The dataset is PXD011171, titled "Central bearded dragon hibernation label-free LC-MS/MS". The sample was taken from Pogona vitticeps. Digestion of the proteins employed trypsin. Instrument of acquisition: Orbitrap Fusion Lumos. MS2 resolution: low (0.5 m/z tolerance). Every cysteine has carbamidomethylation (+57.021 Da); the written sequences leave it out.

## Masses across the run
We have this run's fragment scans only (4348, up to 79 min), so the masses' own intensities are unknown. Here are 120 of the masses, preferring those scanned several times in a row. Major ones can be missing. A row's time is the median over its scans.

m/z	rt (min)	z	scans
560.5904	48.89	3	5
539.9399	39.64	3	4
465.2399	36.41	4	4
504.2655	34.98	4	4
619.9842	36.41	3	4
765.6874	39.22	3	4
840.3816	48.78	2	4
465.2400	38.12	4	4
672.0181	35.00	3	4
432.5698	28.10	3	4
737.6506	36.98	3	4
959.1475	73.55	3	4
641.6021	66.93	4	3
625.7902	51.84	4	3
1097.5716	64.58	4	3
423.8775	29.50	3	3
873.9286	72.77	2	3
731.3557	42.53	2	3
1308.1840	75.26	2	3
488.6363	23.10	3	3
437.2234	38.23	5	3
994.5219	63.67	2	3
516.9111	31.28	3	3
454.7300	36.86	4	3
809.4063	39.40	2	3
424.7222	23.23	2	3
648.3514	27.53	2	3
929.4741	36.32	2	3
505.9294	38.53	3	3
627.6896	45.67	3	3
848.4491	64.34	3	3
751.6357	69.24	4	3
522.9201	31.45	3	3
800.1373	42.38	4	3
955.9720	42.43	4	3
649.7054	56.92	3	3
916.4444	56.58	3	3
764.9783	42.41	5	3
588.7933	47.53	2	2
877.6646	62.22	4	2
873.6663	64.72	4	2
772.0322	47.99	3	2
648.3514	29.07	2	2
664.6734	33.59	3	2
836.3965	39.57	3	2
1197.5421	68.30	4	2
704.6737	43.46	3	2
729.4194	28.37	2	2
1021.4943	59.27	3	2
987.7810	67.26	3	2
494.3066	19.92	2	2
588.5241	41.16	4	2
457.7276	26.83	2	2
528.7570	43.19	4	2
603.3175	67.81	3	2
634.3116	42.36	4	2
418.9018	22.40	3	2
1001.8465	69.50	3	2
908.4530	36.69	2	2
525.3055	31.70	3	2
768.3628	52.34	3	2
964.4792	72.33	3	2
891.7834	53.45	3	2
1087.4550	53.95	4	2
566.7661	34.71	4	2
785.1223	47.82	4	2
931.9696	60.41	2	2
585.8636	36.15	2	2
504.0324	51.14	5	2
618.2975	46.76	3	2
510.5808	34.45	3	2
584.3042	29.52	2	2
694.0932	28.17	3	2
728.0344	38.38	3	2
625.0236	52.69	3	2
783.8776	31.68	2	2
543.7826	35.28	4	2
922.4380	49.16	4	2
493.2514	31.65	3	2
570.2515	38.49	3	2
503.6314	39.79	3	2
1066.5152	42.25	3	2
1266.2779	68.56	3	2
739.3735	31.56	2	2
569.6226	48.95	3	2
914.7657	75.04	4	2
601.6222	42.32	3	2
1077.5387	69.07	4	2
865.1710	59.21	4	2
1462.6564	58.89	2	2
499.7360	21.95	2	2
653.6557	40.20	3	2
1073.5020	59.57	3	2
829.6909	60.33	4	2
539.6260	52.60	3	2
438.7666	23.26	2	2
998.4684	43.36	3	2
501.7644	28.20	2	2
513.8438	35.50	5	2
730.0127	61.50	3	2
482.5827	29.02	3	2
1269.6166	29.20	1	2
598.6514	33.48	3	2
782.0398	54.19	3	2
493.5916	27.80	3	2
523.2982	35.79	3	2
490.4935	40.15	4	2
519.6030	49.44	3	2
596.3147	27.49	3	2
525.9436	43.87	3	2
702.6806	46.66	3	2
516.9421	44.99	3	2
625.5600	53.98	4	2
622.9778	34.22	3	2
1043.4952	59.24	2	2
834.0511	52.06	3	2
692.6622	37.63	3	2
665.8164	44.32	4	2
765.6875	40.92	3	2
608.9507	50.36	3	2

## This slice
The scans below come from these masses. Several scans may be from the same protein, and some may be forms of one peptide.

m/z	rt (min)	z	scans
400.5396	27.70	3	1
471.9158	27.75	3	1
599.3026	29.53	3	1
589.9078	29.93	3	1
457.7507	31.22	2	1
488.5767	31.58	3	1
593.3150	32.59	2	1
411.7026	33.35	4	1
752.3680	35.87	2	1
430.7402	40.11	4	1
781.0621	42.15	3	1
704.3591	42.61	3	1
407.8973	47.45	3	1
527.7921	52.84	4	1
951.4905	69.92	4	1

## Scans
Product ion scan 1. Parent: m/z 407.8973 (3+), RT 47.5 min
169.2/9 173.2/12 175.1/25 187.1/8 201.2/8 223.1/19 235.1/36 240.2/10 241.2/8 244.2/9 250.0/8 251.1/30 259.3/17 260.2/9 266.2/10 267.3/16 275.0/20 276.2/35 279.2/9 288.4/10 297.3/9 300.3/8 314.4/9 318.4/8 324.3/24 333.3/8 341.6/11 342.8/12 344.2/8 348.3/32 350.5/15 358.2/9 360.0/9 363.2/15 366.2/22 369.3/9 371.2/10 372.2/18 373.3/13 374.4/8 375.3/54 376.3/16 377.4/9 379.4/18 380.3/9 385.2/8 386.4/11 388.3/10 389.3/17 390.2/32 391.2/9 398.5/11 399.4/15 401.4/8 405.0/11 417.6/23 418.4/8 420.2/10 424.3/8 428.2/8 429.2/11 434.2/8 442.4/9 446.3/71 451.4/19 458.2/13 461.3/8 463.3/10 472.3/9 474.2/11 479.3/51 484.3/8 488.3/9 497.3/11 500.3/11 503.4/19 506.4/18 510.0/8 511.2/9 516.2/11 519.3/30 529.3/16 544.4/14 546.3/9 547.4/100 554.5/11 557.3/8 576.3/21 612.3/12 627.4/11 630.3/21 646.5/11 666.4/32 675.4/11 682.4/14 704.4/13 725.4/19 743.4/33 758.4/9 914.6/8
Annotated peaks: y1 +R at 175.1 | y2 +T at 276.2 | y3 +V at 375.3 | y4 +A at 446.3 | y5 +T at 547.4 | y6 +V at 646.5 | y7 +P at 743.4 | y7++ at 372.2 | b3 +MPH at 366.2 | b4 +L at 479.3 | b4++ at 240.2 | b5 +P at 576.3 | b6 +V at 675.4 | b8++ +TA at 424.3 | b3-H2O at 348.3 | b4-H2O at 461.3 | y3 M+1 at 376.3
Assignment: MPHLPVTAVTR
P(correct): 99%
From: Smoothelin-like protein 2 (SMTNL2, A0ABM5EMZ4)

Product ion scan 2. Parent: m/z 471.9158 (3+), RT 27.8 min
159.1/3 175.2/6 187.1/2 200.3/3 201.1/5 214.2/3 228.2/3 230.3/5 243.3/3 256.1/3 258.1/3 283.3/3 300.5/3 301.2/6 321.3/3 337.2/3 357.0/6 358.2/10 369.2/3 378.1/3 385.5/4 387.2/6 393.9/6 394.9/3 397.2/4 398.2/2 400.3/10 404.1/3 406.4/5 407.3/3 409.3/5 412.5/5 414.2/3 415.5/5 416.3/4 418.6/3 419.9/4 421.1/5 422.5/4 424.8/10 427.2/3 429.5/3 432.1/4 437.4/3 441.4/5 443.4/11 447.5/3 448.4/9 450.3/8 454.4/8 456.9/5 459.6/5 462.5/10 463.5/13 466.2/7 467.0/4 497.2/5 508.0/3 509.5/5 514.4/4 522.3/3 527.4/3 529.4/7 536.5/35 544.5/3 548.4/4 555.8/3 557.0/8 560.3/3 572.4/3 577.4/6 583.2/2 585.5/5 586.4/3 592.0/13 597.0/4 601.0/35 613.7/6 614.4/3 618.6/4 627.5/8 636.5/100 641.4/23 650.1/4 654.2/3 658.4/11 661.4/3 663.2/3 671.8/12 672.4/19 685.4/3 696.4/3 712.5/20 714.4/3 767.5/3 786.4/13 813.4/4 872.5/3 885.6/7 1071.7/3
Annotated peaks: y1 +R at 175.2 | y5 at 658.4 | y6 +K at 786.4 | y9 +GEV at 1071.7 | y9++ at 536.5 | y9+++ at 358.2 | y10++ +E at 601.0 | y11++ +A at 636.5 | y11+++ at 424.8 | y12++ +A at 671.8 | y12+++ at 448.4 | b3 +AAA at 214.2 | y5-NH3 at 641.4 | y10-H2O++ at 592.0 | y3 or b5 at 400.3 | b9++ or y7++ at 443.4
Assignment: AAAEGEVKEEPKR
P(correct): 99%
From: High mobility group nucleosome-binding domain-containing protein 5 isoform X1 (HMGN5, A0ABM5EVK2)

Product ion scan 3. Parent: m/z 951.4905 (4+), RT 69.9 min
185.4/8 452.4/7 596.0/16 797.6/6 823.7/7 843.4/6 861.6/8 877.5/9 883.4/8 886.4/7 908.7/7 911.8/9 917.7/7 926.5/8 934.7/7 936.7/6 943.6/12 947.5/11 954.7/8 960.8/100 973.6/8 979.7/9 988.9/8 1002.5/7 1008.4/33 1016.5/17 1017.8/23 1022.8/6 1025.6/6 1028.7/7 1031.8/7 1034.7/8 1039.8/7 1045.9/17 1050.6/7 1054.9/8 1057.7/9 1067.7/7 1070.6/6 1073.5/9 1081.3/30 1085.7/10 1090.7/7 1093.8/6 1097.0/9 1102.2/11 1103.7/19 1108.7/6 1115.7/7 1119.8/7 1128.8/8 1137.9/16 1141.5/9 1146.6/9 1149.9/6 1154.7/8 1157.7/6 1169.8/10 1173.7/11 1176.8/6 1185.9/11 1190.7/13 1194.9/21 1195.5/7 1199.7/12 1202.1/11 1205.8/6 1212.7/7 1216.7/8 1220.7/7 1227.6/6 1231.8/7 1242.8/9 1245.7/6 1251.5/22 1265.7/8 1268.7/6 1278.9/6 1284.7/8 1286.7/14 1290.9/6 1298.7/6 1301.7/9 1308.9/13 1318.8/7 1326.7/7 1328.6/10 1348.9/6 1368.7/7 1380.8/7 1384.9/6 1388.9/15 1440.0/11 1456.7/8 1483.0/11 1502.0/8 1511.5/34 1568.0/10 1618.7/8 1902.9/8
Annotated peaks: y10 at 1190.7 | y10++ at 596.0 | y11 +Q at 1318.8 | y14++ +NWF at 883.4 | y18++ at 1081.3 | y19++ +L at 1137.9 | y20++ +N at 1194.9 | y21++ +L at 1251.5 | y22++ +D at 1308.9 | y23++ +C at 1388.9 | y25++ +ST at 1483.0 | y26++ +G at 1511.5 | y27++ +I at 1568.0 | y27+++ at 1045.9 | y32+++ at 1202.1 | b10 at 926.5 | y8-NH3 at 943.6 | y10-NH3 at 1173.7 | y11-NH3 at 1301.7 | y16-NH3 at 1902.9 | y19-H2O++ at 1128.8 | b13-H2O at 1284.7 | b21-H2O++ at 1067.7 | b27-H2O++ at 1456.7 | y16++ or y8 at 960.8 | b22++ or y31+++ at 1169.8
Assignment: QAPSIATIGSTCDLNLKIPGNWFQMVSAQERLTR
P(correct): 99%
From: Filamin-C isoform X1 (FLNC, A0ABM5GLI9)

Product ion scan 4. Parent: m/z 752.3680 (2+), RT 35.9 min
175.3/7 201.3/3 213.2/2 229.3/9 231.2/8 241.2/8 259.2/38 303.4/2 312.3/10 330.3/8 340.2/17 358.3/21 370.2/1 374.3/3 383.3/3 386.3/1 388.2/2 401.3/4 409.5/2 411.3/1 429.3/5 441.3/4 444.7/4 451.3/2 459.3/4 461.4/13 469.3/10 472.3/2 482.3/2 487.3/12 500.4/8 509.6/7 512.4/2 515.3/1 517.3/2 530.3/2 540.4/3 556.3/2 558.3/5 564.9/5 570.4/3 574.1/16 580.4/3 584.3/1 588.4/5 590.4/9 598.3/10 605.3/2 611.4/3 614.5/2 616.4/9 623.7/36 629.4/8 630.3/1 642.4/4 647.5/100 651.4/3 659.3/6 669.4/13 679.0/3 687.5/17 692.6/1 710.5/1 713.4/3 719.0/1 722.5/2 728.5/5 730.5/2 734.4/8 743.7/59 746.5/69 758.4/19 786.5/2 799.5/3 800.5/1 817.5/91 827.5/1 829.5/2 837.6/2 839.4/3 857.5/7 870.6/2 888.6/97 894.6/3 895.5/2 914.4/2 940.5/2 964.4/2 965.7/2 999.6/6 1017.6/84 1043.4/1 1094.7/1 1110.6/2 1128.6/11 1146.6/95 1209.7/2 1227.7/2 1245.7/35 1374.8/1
Annotated peaks: y1 +R at 175.3 | y2 +K at 303.4 | y3 +A at 374.3 | y4 +S at 461.4 | y5 +E at 590.4 | y6 +G at 647.5 | y7 +V at 746.5 | y8 +A at 817.5 | y9 +A at 888.6 | y10 +E at 1017.6 | y10++ at 509.6 | y11 +E at 1146.6 | y11++ at 574.1 | y12 +V at 1245.7 | y12++ at 623.7 | b2 +EE at 259.2 | b3 +V at 358.3 | b4 +E at 487.3 | b5 +E at 616.4 | b6 +A at 687.5 | b7 +A at 758.4 | b8 +V at 857.5 | y6-H2O at 629.4 | y7-H2O at 728.5 | y8-H2O at 799.5 | y9-H2O at 870.6 | y10-H2O at 999.6 | y10-H2O++ at 500.4 | y11-H2O at 1128.6 | b2-H2O at 241.2 | b3-H2O at 340.2 | b4-H2O at 469.3 | b5-H2O at 598.3 | b6-H2O at 669.4 | b8-H2O at 839.4 | a2 at 231.2 | a3 at 330.3 | a4 at 459.3 | a5 at 588.4 | a6 at 659.3 | precursor-H2O++ at 743.7
Assignment: EEVEEAAVGESAKR
P(correct): 99%
From: Sarcalumenin isoform X1 (SRL, A0ABM5F115)

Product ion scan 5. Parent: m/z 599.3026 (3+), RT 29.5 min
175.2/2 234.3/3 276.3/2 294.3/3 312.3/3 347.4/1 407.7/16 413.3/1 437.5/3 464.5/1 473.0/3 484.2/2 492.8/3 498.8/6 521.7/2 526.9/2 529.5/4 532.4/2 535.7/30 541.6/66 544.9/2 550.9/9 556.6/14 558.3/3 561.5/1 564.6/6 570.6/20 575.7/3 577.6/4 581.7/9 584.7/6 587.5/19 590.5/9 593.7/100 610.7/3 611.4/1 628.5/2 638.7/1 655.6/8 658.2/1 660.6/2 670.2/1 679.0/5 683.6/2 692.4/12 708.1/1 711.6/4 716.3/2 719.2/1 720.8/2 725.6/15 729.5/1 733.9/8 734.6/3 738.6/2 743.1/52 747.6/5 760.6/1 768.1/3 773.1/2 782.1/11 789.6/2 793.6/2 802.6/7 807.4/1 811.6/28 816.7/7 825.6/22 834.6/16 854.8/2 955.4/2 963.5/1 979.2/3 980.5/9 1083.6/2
Annotated peaks: y2 +SK at 234.3 | y10+++ at 407.7 | y11++ +Y at 692.4 | y12++ +T at 743.1 | y13++ +H at 811.6 | y13+++ at 541.6 | y14+++ +S at 570.6 | b2 +SS at 175.2 | b12++ at 725.6 | b13++ +I at 782.1 | b14++ +S at 825.6 | b14+++ at 550.9 | y12-H2O++ at 733.9 | b5-H2O at 558.3 | precursor-H2O+++ at 593.7
Assignment: SSHTYTRTERTEISK
P(correct): 99%
From: Filamin-C isoform X1 (FLNC, A0ABM5GLI9)

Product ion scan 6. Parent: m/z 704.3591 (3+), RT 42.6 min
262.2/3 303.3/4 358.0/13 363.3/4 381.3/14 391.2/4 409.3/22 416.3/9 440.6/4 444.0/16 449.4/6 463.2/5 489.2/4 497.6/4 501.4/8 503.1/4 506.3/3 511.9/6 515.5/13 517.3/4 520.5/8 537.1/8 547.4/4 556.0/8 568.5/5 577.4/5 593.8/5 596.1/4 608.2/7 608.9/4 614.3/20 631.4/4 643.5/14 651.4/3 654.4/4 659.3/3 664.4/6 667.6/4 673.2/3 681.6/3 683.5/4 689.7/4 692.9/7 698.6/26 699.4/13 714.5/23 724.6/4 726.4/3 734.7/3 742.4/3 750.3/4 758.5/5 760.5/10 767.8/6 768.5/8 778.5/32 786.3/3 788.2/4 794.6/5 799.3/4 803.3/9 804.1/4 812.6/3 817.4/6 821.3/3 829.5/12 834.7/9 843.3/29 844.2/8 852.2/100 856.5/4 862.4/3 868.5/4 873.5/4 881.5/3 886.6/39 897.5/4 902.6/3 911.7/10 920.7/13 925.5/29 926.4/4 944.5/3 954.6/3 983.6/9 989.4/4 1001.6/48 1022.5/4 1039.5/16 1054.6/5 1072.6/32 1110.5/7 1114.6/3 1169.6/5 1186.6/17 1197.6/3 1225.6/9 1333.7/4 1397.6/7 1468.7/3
Annotated peaks: y2 +RK at 303.3 | y3 +L at 416.3 | y4 +V at 515.5 | y5 +Q at 643.5 | y6 +A at 714.5 | y6++ at 358.0 | y7 +D at 829.5 | y8 +G at 886.6 | y8++ at 444.0 | y9 +D at 1001.6 | y10 +A at 1072.6 | y10++ at 537.1 | y11 +N at 1186.6 | y11++ at 593.8 | y12 +F at 1333.7 | y12++ at 667.6 | y15++ +ASN at 803.3 | y16++ +P at 852.2 | y17++ +H at 920.7 | y17+++ at 614.3 | b4 at 409.3 | b5 +P at 506.3 | b6 +A at 577.4 | b7 +S at 664.4 | b8 +N at 778.5 | b9 +F at 925.5 | b9++ at 463.2 | b10 +N at 1039.5 | b10++ at 520.5 | b11 +A at 1110.5 | b11++ at 556.0 | b12 +D at 1225.6 | b14 +GD at 1397.6 | b15 +A at 1468.7 | y10-H2O at 1054.6 | y17-H2O++ at 911.7 | b4-H2O at 391.2 | b8-H2O at 760.5 | b10-NH3 at 1022.5 | precursor-H2O+++ at 698.6 | b9 M+1 at 926.4
Assignment: GTIHPASNFNADGDAQVLRK
P(correct): 99%
From: Annexin (ANXA6, A0A6J0UY67)

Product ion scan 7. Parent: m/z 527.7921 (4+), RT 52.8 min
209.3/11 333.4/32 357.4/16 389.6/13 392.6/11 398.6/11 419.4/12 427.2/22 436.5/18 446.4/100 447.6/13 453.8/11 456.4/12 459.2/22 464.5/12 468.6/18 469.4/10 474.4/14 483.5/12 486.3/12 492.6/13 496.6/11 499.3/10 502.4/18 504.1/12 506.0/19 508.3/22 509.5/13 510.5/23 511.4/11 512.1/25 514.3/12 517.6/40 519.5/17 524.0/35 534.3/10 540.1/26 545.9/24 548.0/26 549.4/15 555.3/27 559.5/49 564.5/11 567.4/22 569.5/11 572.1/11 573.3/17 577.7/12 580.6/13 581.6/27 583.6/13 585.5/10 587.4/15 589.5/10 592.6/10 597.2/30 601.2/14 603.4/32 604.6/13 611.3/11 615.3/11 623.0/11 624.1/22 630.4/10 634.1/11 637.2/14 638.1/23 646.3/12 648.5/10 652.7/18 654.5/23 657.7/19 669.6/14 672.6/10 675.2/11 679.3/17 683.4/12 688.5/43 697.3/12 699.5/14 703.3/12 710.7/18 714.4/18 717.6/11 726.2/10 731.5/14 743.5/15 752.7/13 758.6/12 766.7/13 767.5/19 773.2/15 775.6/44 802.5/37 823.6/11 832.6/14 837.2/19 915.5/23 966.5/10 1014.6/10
Annotated peaks: y3 +ASR at 333.4 | y4 +L at 446.4 | y5 +I at 559.5 | y6 +E at 688.5 | y7 +N at 802.5 | y8 +L at 915.5 | y9 +V at 1014.6 | y10++ +K at 572.1 | y14++ at 773.2 | y16++ +GA at 837.2 | b2 +HA at 209.3 | b6 at 564.5 | b10 at 966.5 | b11++ +K at 548.0 | b12++ +V at 597.2 | b15++ +LNE at 775.6 | b15+++ at 517.6 | b7-H2O at 603.4 | b4 or b13+++ at 436.5 | y4 M+1 at 447.6 | b7-H2O M+1 at 604.6
Assignment: HAVKGAGTDEKVLNEILASR
P(correct): 99%
From: Annexin (ANXA5, A0A6J0SQA9)

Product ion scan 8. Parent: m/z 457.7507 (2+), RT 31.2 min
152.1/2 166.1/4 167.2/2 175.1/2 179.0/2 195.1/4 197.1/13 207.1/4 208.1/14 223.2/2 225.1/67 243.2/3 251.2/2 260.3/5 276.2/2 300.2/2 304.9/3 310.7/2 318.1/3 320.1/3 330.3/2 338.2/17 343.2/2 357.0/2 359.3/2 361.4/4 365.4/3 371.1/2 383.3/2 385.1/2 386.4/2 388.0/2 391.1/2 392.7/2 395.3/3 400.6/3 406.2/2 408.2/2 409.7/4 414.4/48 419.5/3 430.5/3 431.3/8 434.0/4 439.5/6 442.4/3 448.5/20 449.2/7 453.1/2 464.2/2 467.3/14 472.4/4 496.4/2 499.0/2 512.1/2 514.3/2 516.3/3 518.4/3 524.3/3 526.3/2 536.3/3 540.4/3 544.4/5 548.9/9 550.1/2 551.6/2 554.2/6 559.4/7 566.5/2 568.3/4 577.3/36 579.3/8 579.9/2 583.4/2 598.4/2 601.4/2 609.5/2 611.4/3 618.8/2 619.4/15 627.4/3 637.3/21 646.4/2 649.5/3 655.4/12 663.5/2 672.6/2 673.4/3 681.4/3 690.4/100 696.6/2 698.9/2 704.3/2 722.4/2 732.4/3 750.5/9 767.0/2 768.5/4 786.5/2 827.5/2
Annotated peaks: y2 +LK at 260.3 | y3 +T at 361.4 | y5 +ES at 577.3 | y6 +I at 690.4 | y7 +H at 827.5 | y7++ at 414.4 | b2 +SH at 225.1 | b3 +I at 338.2 | b4 +E at 467.3 | b6 +ST at 655.4 | b7 +L at 768.5 | y2-NH3 at 243.2 | y4-NH3 at 431.3 | y5-H2O at 559.4 | y6-NH3 at 673.4 | b2-H2O at 207.1 | b2-NH3 at 208.1 | b3-H2O at 320.1 | b5-H2O at 536.3 | b6-H2O at 637.3 | b7-H2O at 750.5 | a2 at 197.1
Assignment: SHIESTLK
P(correct): 99%
From: Sarcalumenin isoform X1 (SRL, A0ABM5F115)

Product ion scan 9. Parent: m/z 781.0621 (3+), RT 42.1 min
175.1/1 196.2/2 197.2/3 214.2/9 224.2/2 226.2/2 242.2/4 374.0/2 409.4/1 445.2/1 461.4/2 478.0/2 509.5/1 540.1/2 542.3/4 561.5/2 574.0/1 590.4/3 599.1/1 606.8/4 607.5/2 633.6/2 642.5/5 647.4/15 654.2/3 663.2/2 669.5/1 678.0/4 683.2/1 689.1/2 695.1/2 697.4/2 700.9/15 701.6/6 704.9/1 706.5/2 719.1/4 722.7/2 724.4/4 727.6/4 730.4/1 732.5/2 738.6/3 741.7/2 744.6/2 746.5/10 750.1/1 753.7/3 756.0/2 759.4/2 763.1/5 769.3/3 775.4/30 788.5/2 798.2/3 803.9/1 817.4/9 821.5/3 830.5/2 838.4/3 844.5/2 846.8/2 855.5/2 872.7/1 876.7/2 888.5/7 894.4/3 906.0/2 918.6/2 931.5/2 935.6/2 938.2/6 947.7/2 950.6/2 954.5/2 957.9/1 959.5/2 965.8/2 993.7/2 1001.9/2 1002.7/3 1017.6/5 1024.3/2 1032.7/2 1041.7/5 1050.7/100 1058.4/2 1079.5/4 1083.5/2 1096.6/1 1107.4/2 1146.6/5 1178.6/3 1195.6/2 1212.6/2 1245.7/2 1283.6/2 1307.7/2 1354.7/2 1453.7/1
Against scan 4, this peptide measures about 837.44 Da heavier. Shared peaks include that scan's y4, y5, y6, y7, y8, y9, y10 and y11.
Annotated peaks: y4 at 461.4 | y5 +E at 590.4 | y6 +G at 647.4 | y7 +V at 746.5 | y8 +A at 817.4 | y9 +A at 888.5 | y10 +E at 1017.6 | y11 +E at 1146.6 | y16++ at 894.4 | y17++ +S at 938.2 | y19++ +PQ at 1050.7 | y19+++ at 700.9 | b2 +QL at 242.2 | b7 at 838.4 | b13++ at 763.1 | b9-NH3 at 1079.5 | b10-NH3 at 1178.6 | a2 at 214.2 | precursor-H2O+++ at 775.4
Assignment: QLPQSQREEVEEAAVGESAKR
P(correct): 99%
From: Sarcalumenin isoform X1 (SRL, A0ABM5F115)

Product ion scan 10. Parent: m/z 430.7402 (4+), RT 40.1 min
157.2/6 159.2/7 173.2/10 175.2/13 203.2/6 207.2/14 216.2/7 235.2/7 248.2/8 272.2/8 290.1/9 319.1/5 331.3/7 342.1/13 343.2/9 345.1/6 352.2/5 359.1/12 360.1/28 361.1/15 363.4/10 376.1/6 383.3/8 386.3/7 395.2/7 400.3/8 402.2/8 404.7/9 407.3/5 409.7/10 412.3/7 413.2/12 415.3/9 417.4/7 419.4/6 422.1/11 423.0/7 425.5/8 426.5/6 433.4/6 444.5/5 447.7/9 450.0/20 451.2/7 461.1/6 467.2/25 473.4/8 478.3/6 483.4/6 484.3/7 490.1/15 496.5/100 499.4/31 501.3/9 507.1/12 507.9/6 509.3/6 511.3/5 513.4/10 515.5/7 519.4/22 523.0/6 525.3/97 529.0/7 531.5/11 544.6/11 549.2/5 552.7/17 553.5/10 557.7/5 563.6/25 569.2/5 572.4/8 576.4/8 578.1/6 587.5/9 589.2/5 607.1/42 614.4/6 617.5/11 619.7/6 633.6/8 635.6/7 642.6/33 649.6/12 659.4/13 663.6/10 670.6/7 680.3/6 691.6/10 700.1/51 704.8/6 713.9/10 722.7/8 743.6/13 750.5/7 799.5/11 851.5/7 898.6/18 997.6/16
Annotated peaks: y2 +TK at 248.2 | y6 at 572.4 | y8 +AR at 799.5 | y9 +V at 898.6 | y9++ at 450.0 | y10 +V at 997.6 | y10++ at 499.4 | y11++ +K at 563.6 | y12++ +S at 607.1 | y13++ +A at 642.6 | y14++ +D at 700.1 | y14+++ at 467.2 | y15++ +S at 743.6 | b2 +FS at 235.2 | b14++ at 680.3 | a2 at 207.2 | y16+++ or b16+++ at 525.3
Assignment: FSSDASKVVARGPGLTK
P(correct): 99%
From: Filamin-C isoform X1 (FLNC, A0ABM5GLI9)

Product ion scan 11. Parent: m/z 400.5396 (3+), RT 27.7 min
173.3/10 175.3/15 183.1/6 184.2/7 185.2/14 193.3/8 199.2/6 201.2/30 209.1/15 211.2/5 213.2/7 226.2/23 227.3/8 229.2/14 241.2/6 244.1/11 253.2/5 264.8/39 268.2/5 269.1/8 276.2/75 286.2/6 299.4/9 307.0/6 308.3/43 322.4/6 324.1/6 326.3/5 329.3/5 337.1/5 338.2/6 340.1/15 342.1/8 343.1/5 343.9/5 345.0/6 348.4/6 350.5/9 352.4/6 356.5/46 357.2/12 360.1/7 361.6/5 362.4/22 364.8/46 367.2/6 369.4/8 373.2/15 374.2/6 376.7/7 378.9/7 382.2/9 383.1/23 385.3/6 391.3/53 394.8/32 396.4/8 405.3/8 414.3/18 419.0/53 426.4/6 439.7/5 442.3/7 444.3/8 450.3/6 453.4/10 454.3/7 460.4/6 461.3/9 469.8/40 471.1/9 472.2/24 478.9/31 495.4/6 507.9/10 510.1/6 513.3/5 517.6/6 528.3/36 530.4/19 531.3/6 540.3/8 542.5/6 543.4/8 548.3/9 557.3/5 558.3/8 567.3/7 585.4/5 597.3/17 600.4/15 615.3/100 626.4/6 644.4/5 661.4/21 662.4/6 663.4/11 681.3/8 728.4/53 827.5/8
Annotated peaks: no assignments
Assignment: unknown

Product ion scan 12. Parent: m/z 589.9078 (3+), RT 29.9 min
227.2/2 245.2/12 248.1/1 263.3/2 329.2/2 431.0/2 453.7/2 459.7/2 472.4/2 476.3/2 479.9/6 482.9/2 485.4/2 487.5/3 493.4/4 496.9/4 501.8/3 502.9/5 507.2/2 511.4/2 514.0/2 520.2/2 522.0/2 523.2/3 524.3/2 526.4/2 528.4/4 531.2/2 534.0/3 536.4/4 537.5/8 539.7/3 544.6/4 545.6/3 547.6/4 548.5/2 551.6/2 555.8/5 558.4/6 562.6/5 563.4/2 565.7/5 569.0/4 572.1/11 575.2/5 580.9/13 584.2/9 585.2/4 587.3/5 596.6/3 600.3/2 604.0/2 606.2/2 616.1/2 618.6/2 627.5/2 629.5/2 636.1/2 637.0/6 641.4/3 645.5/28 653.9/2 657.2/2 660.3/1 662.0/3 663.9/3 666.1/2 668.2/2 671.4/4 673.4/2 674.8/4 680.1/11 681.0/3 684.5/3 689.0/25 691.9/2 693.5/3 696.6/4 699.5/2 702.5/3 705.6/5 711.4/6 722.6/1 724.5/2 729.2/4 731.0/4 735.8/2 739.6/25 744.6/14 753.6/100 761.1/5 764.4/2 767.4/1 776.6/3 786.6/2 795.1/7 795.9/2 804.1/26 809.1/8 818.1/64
Annotated peaks: y14++ at 804.1 | b11++ at 645.5 | b12++ +S at 689.0 | b13++ +E at 753.6 | b14++ +E at 818.1 | y2-H2O at 245.2 | b13-H2O++ at 744.6 | b14-H2O++ at 809.1 | precursor-H2O+++ at 584.2
Assignment: CSVPSRRDESDSEED
P(correct): 99%
From: Phosducin-like protein 3 (PDCL3, A0ABM5FYV4)

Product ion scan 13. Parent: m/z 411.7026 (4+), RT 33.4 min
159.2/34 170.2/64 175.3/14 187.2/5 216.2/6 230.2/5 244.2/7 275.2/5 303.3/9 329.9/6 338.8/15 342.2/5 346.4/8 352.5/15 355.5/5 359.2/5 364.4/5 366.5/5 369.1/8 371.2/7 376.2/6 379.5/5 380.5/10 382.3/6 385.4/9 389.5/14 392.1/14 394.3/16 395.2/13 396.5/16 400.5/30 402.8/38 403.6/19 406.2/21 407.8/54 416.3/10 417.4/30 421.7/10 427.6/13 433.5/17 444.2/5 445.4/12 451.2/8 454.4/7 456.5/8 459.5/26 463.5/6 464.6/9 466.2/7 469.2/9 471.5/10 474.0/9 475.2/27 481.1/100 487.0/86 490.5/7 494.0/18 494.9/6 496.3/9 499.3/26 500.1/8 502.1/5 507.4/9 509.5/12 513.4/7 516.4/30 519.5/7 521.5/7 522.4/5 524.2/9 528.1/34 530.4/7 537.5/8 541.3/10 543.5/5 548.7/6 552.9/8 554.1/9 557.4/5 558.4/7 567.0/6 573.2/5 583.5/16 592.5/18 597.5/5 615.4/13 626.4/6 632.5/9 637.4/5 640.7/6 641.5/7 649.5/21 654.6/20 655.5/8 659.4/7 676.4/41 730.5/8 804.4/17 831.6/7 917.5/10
Annotated peaks: y1 +R at 175.3 | y2 +K at 303.3 | y3 +N at 417.4 | y4 +V at 516.4 | y5 +C at 676.4 | y5++ at 338.8 | y6 +K at 804.4 | y6++ at 402.8 | y7 +L at 917.5 | y7++ at 459.5 | y8++ +H at 528.1 | y8+++ at 352.5 | y9++ +E at 592.5 | y10++ +N at 649.5 | y11+++ +C at 487.0 | b4-NH3 at 573.2 | Imm-W at 159.2
Assignment: WCNEHLKCVNKR
P(correct): 99%
From: Filamin-C isoform X1 (FLNC, A0ABM5GLI9)

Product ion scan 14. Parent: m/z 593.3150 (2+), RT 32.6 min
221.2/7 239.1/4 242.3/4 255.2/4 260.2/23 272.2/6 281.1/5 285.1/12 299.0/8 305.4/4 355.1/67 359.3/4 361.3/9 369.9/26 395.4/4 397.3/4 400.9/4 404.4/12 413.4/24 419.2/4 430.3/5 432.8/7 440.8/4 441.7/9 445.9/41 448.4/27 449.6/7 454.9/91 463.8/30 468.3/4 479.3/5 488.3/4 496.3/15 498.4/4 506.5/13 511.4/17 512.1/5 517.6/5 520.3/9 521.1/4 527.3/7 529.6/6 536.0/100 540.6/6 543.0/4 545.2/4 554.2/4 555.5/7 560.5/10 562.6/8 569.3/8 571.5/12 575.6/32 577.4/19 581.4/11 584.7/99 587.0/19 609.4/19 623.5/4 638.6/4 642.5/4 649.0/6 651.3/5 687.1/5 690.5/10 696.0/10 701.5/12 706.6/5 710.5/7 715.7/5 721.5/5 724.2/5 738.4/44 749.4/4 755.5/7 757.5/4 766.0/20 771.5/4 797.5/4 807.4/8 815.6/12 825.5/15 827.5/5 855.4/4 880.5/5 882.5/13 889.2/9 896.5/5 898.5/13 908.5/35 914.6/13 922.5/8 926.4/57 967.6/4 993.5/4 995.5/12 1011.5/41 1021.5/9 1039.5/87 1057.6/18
Against scan 8, the neutral mass is about 271.13 Da heavier. The peaks in common include scan 8's y2, y3, y5, y6 and y7. Shifted by that mass: that scan's b2 to 496.3 (b4 here), b3 to 609.4 (b5 here), b4 to 738.4 (b6 here), b6 to 926.4 (b8 here), b7 to 1039.5 (b9 here).
Annotated peaks: y2 +LK at 260.2 | y3 +T at 361.3 | y4 +S at 448.4 | y5 +E at 577.4 | y6 +I at 690.5 | y7 +H at 827.5 | y8 +S at 914.6 | y9++ +R at 536.0 | b2 +DR at 272.2 | b3 +S at 359.3 | b4 +H at 496.3 | b5 +I at 609.4 | b6 +E at 738.4 | b6++ at 369.9 | b7 +S at 825.5 | b7++ at 413.4 | b8 +T at 926.4 | b8++ at 463.8 | b9 +L at 1039.5 | b9++ at 520.3 | y2-H2O at 242.3 | y4-H2O at 430.3 | y8-H2O at 896.5 | b2-NH3 at 255.2 | b4-NH3 at 479.3 | b7-H2O at 807.4 | b8-H2O at 908.5 | b9-H2O at 1021.5 | a4 at 468.3 | a8 at 898.5 | precursor-H2O++ at 584.7
Assignment: DRSHIESTLK
P(correct): 99%
From: Sarcalumenin isoform X1 (SRL, A0ABM5F115)

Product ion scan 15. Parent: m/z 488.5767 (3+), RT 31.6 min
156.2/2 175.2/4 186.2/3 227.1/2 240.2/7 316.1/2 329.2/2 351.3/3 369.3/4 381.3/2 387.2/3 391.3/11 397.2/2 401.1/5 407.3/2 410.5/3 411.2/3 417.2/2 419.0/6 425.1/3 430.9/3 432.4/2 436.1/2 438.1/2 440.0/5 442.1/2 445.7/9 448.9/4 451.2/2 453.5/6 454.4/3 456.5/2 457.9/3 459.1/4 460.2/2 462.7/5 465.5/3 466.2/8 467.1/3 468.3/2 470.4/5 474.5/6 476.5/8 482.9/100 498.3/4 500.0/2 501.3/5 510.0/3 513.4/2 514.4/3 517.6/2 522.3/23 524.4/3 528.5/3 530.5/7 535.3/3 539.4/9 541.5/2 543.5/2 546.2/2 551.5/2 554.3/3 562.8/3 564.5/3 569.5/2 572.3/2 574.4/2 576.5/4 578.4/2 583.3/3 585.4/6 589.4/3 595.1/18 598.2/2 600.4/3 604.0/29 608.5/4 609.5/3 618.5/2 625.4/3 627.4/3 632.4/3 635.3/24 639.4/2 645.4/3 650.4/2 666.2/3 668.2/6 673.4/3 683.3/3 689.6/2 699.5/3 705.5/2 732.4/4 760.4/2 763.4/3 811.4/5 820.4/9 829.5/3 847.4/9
Annotated peaks: y1 +R at 175.2 | y3 +SE at 391.3 | y4 +M at 522.3 | y5 +L at 635.3 | y6 +K at 763.4 | y7 +G at 820.4 | y9++ +EQ at 539.4 | y10++ +E at 604.0 | y11+++ +K at 445.7 | b3 +EKE at 387.2 | y10-H2O++ at 595.1 | y8-NH3++ or y8-H2O++ at 466.2 | precursor-H2O+++ at 482.9
Assignment: EKEEQGKLMSER
P(correct): 99%
From: Small ribosomal subunit protein uS5m (MRPS5, A0A6J0TPH4)

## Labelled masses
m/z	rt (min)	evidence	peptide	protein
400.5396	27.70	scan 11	unlabelled	-
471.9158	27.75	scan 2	AAAEGEVKEEPKR	HMGN5
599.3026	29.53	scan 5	SSHTYTRTERTEISK	FLNC
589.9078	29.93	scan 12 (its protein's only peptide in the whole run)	CSVPSRRDESDSEED	PDCL3 (rests on one peptide)
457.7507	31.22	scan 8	SHIESTLK	SRL
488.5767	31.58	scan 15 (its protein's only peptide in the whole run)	EKEEQGKLMSER	MRPS5 (rests on one peptide)
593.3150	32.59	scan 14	DRSHIESTLK	SRL
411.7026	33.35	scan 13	WCNEHLKCVNKR	FLNC
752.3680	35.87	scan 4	EEVEEAAVGESAKR	SRL
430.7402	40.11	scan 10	FSSDASKVVARGPGLTK	FLNC
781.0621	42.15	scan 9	QLPQSQREEVEEAAVGESAKR	SRL
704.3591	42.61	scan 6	GTIHPASNFNADGDAQVLRK	ANXA6
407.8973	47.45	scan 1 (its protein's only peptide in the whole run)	MPHLPVTAVTR	SMTNL2 (rests on one peptide)
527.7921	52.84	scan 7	HAVKGAGTDEKVLNEILASR	ANXA5
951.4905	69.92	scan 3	QAPSIATIGSTCDLNLKIPGNWFQMVSAQERLTR	FLNC

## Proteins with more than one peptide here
- Scans 3, 5, 10 and 13: 4 peptides of Filamin-C isoform X1 (FLNC, A0ABM5GLI9). These scans cover residues 48-59, 2147-2180, 2185-2199 and 2639-2655 of its 2733 residues.
- Scans 4, 8, 9 and 14: 4 peptides of Sarcalumenin isoform X1 (SRL, A0ABM5F115). These scans cover residues 508-538 of its 981 residues.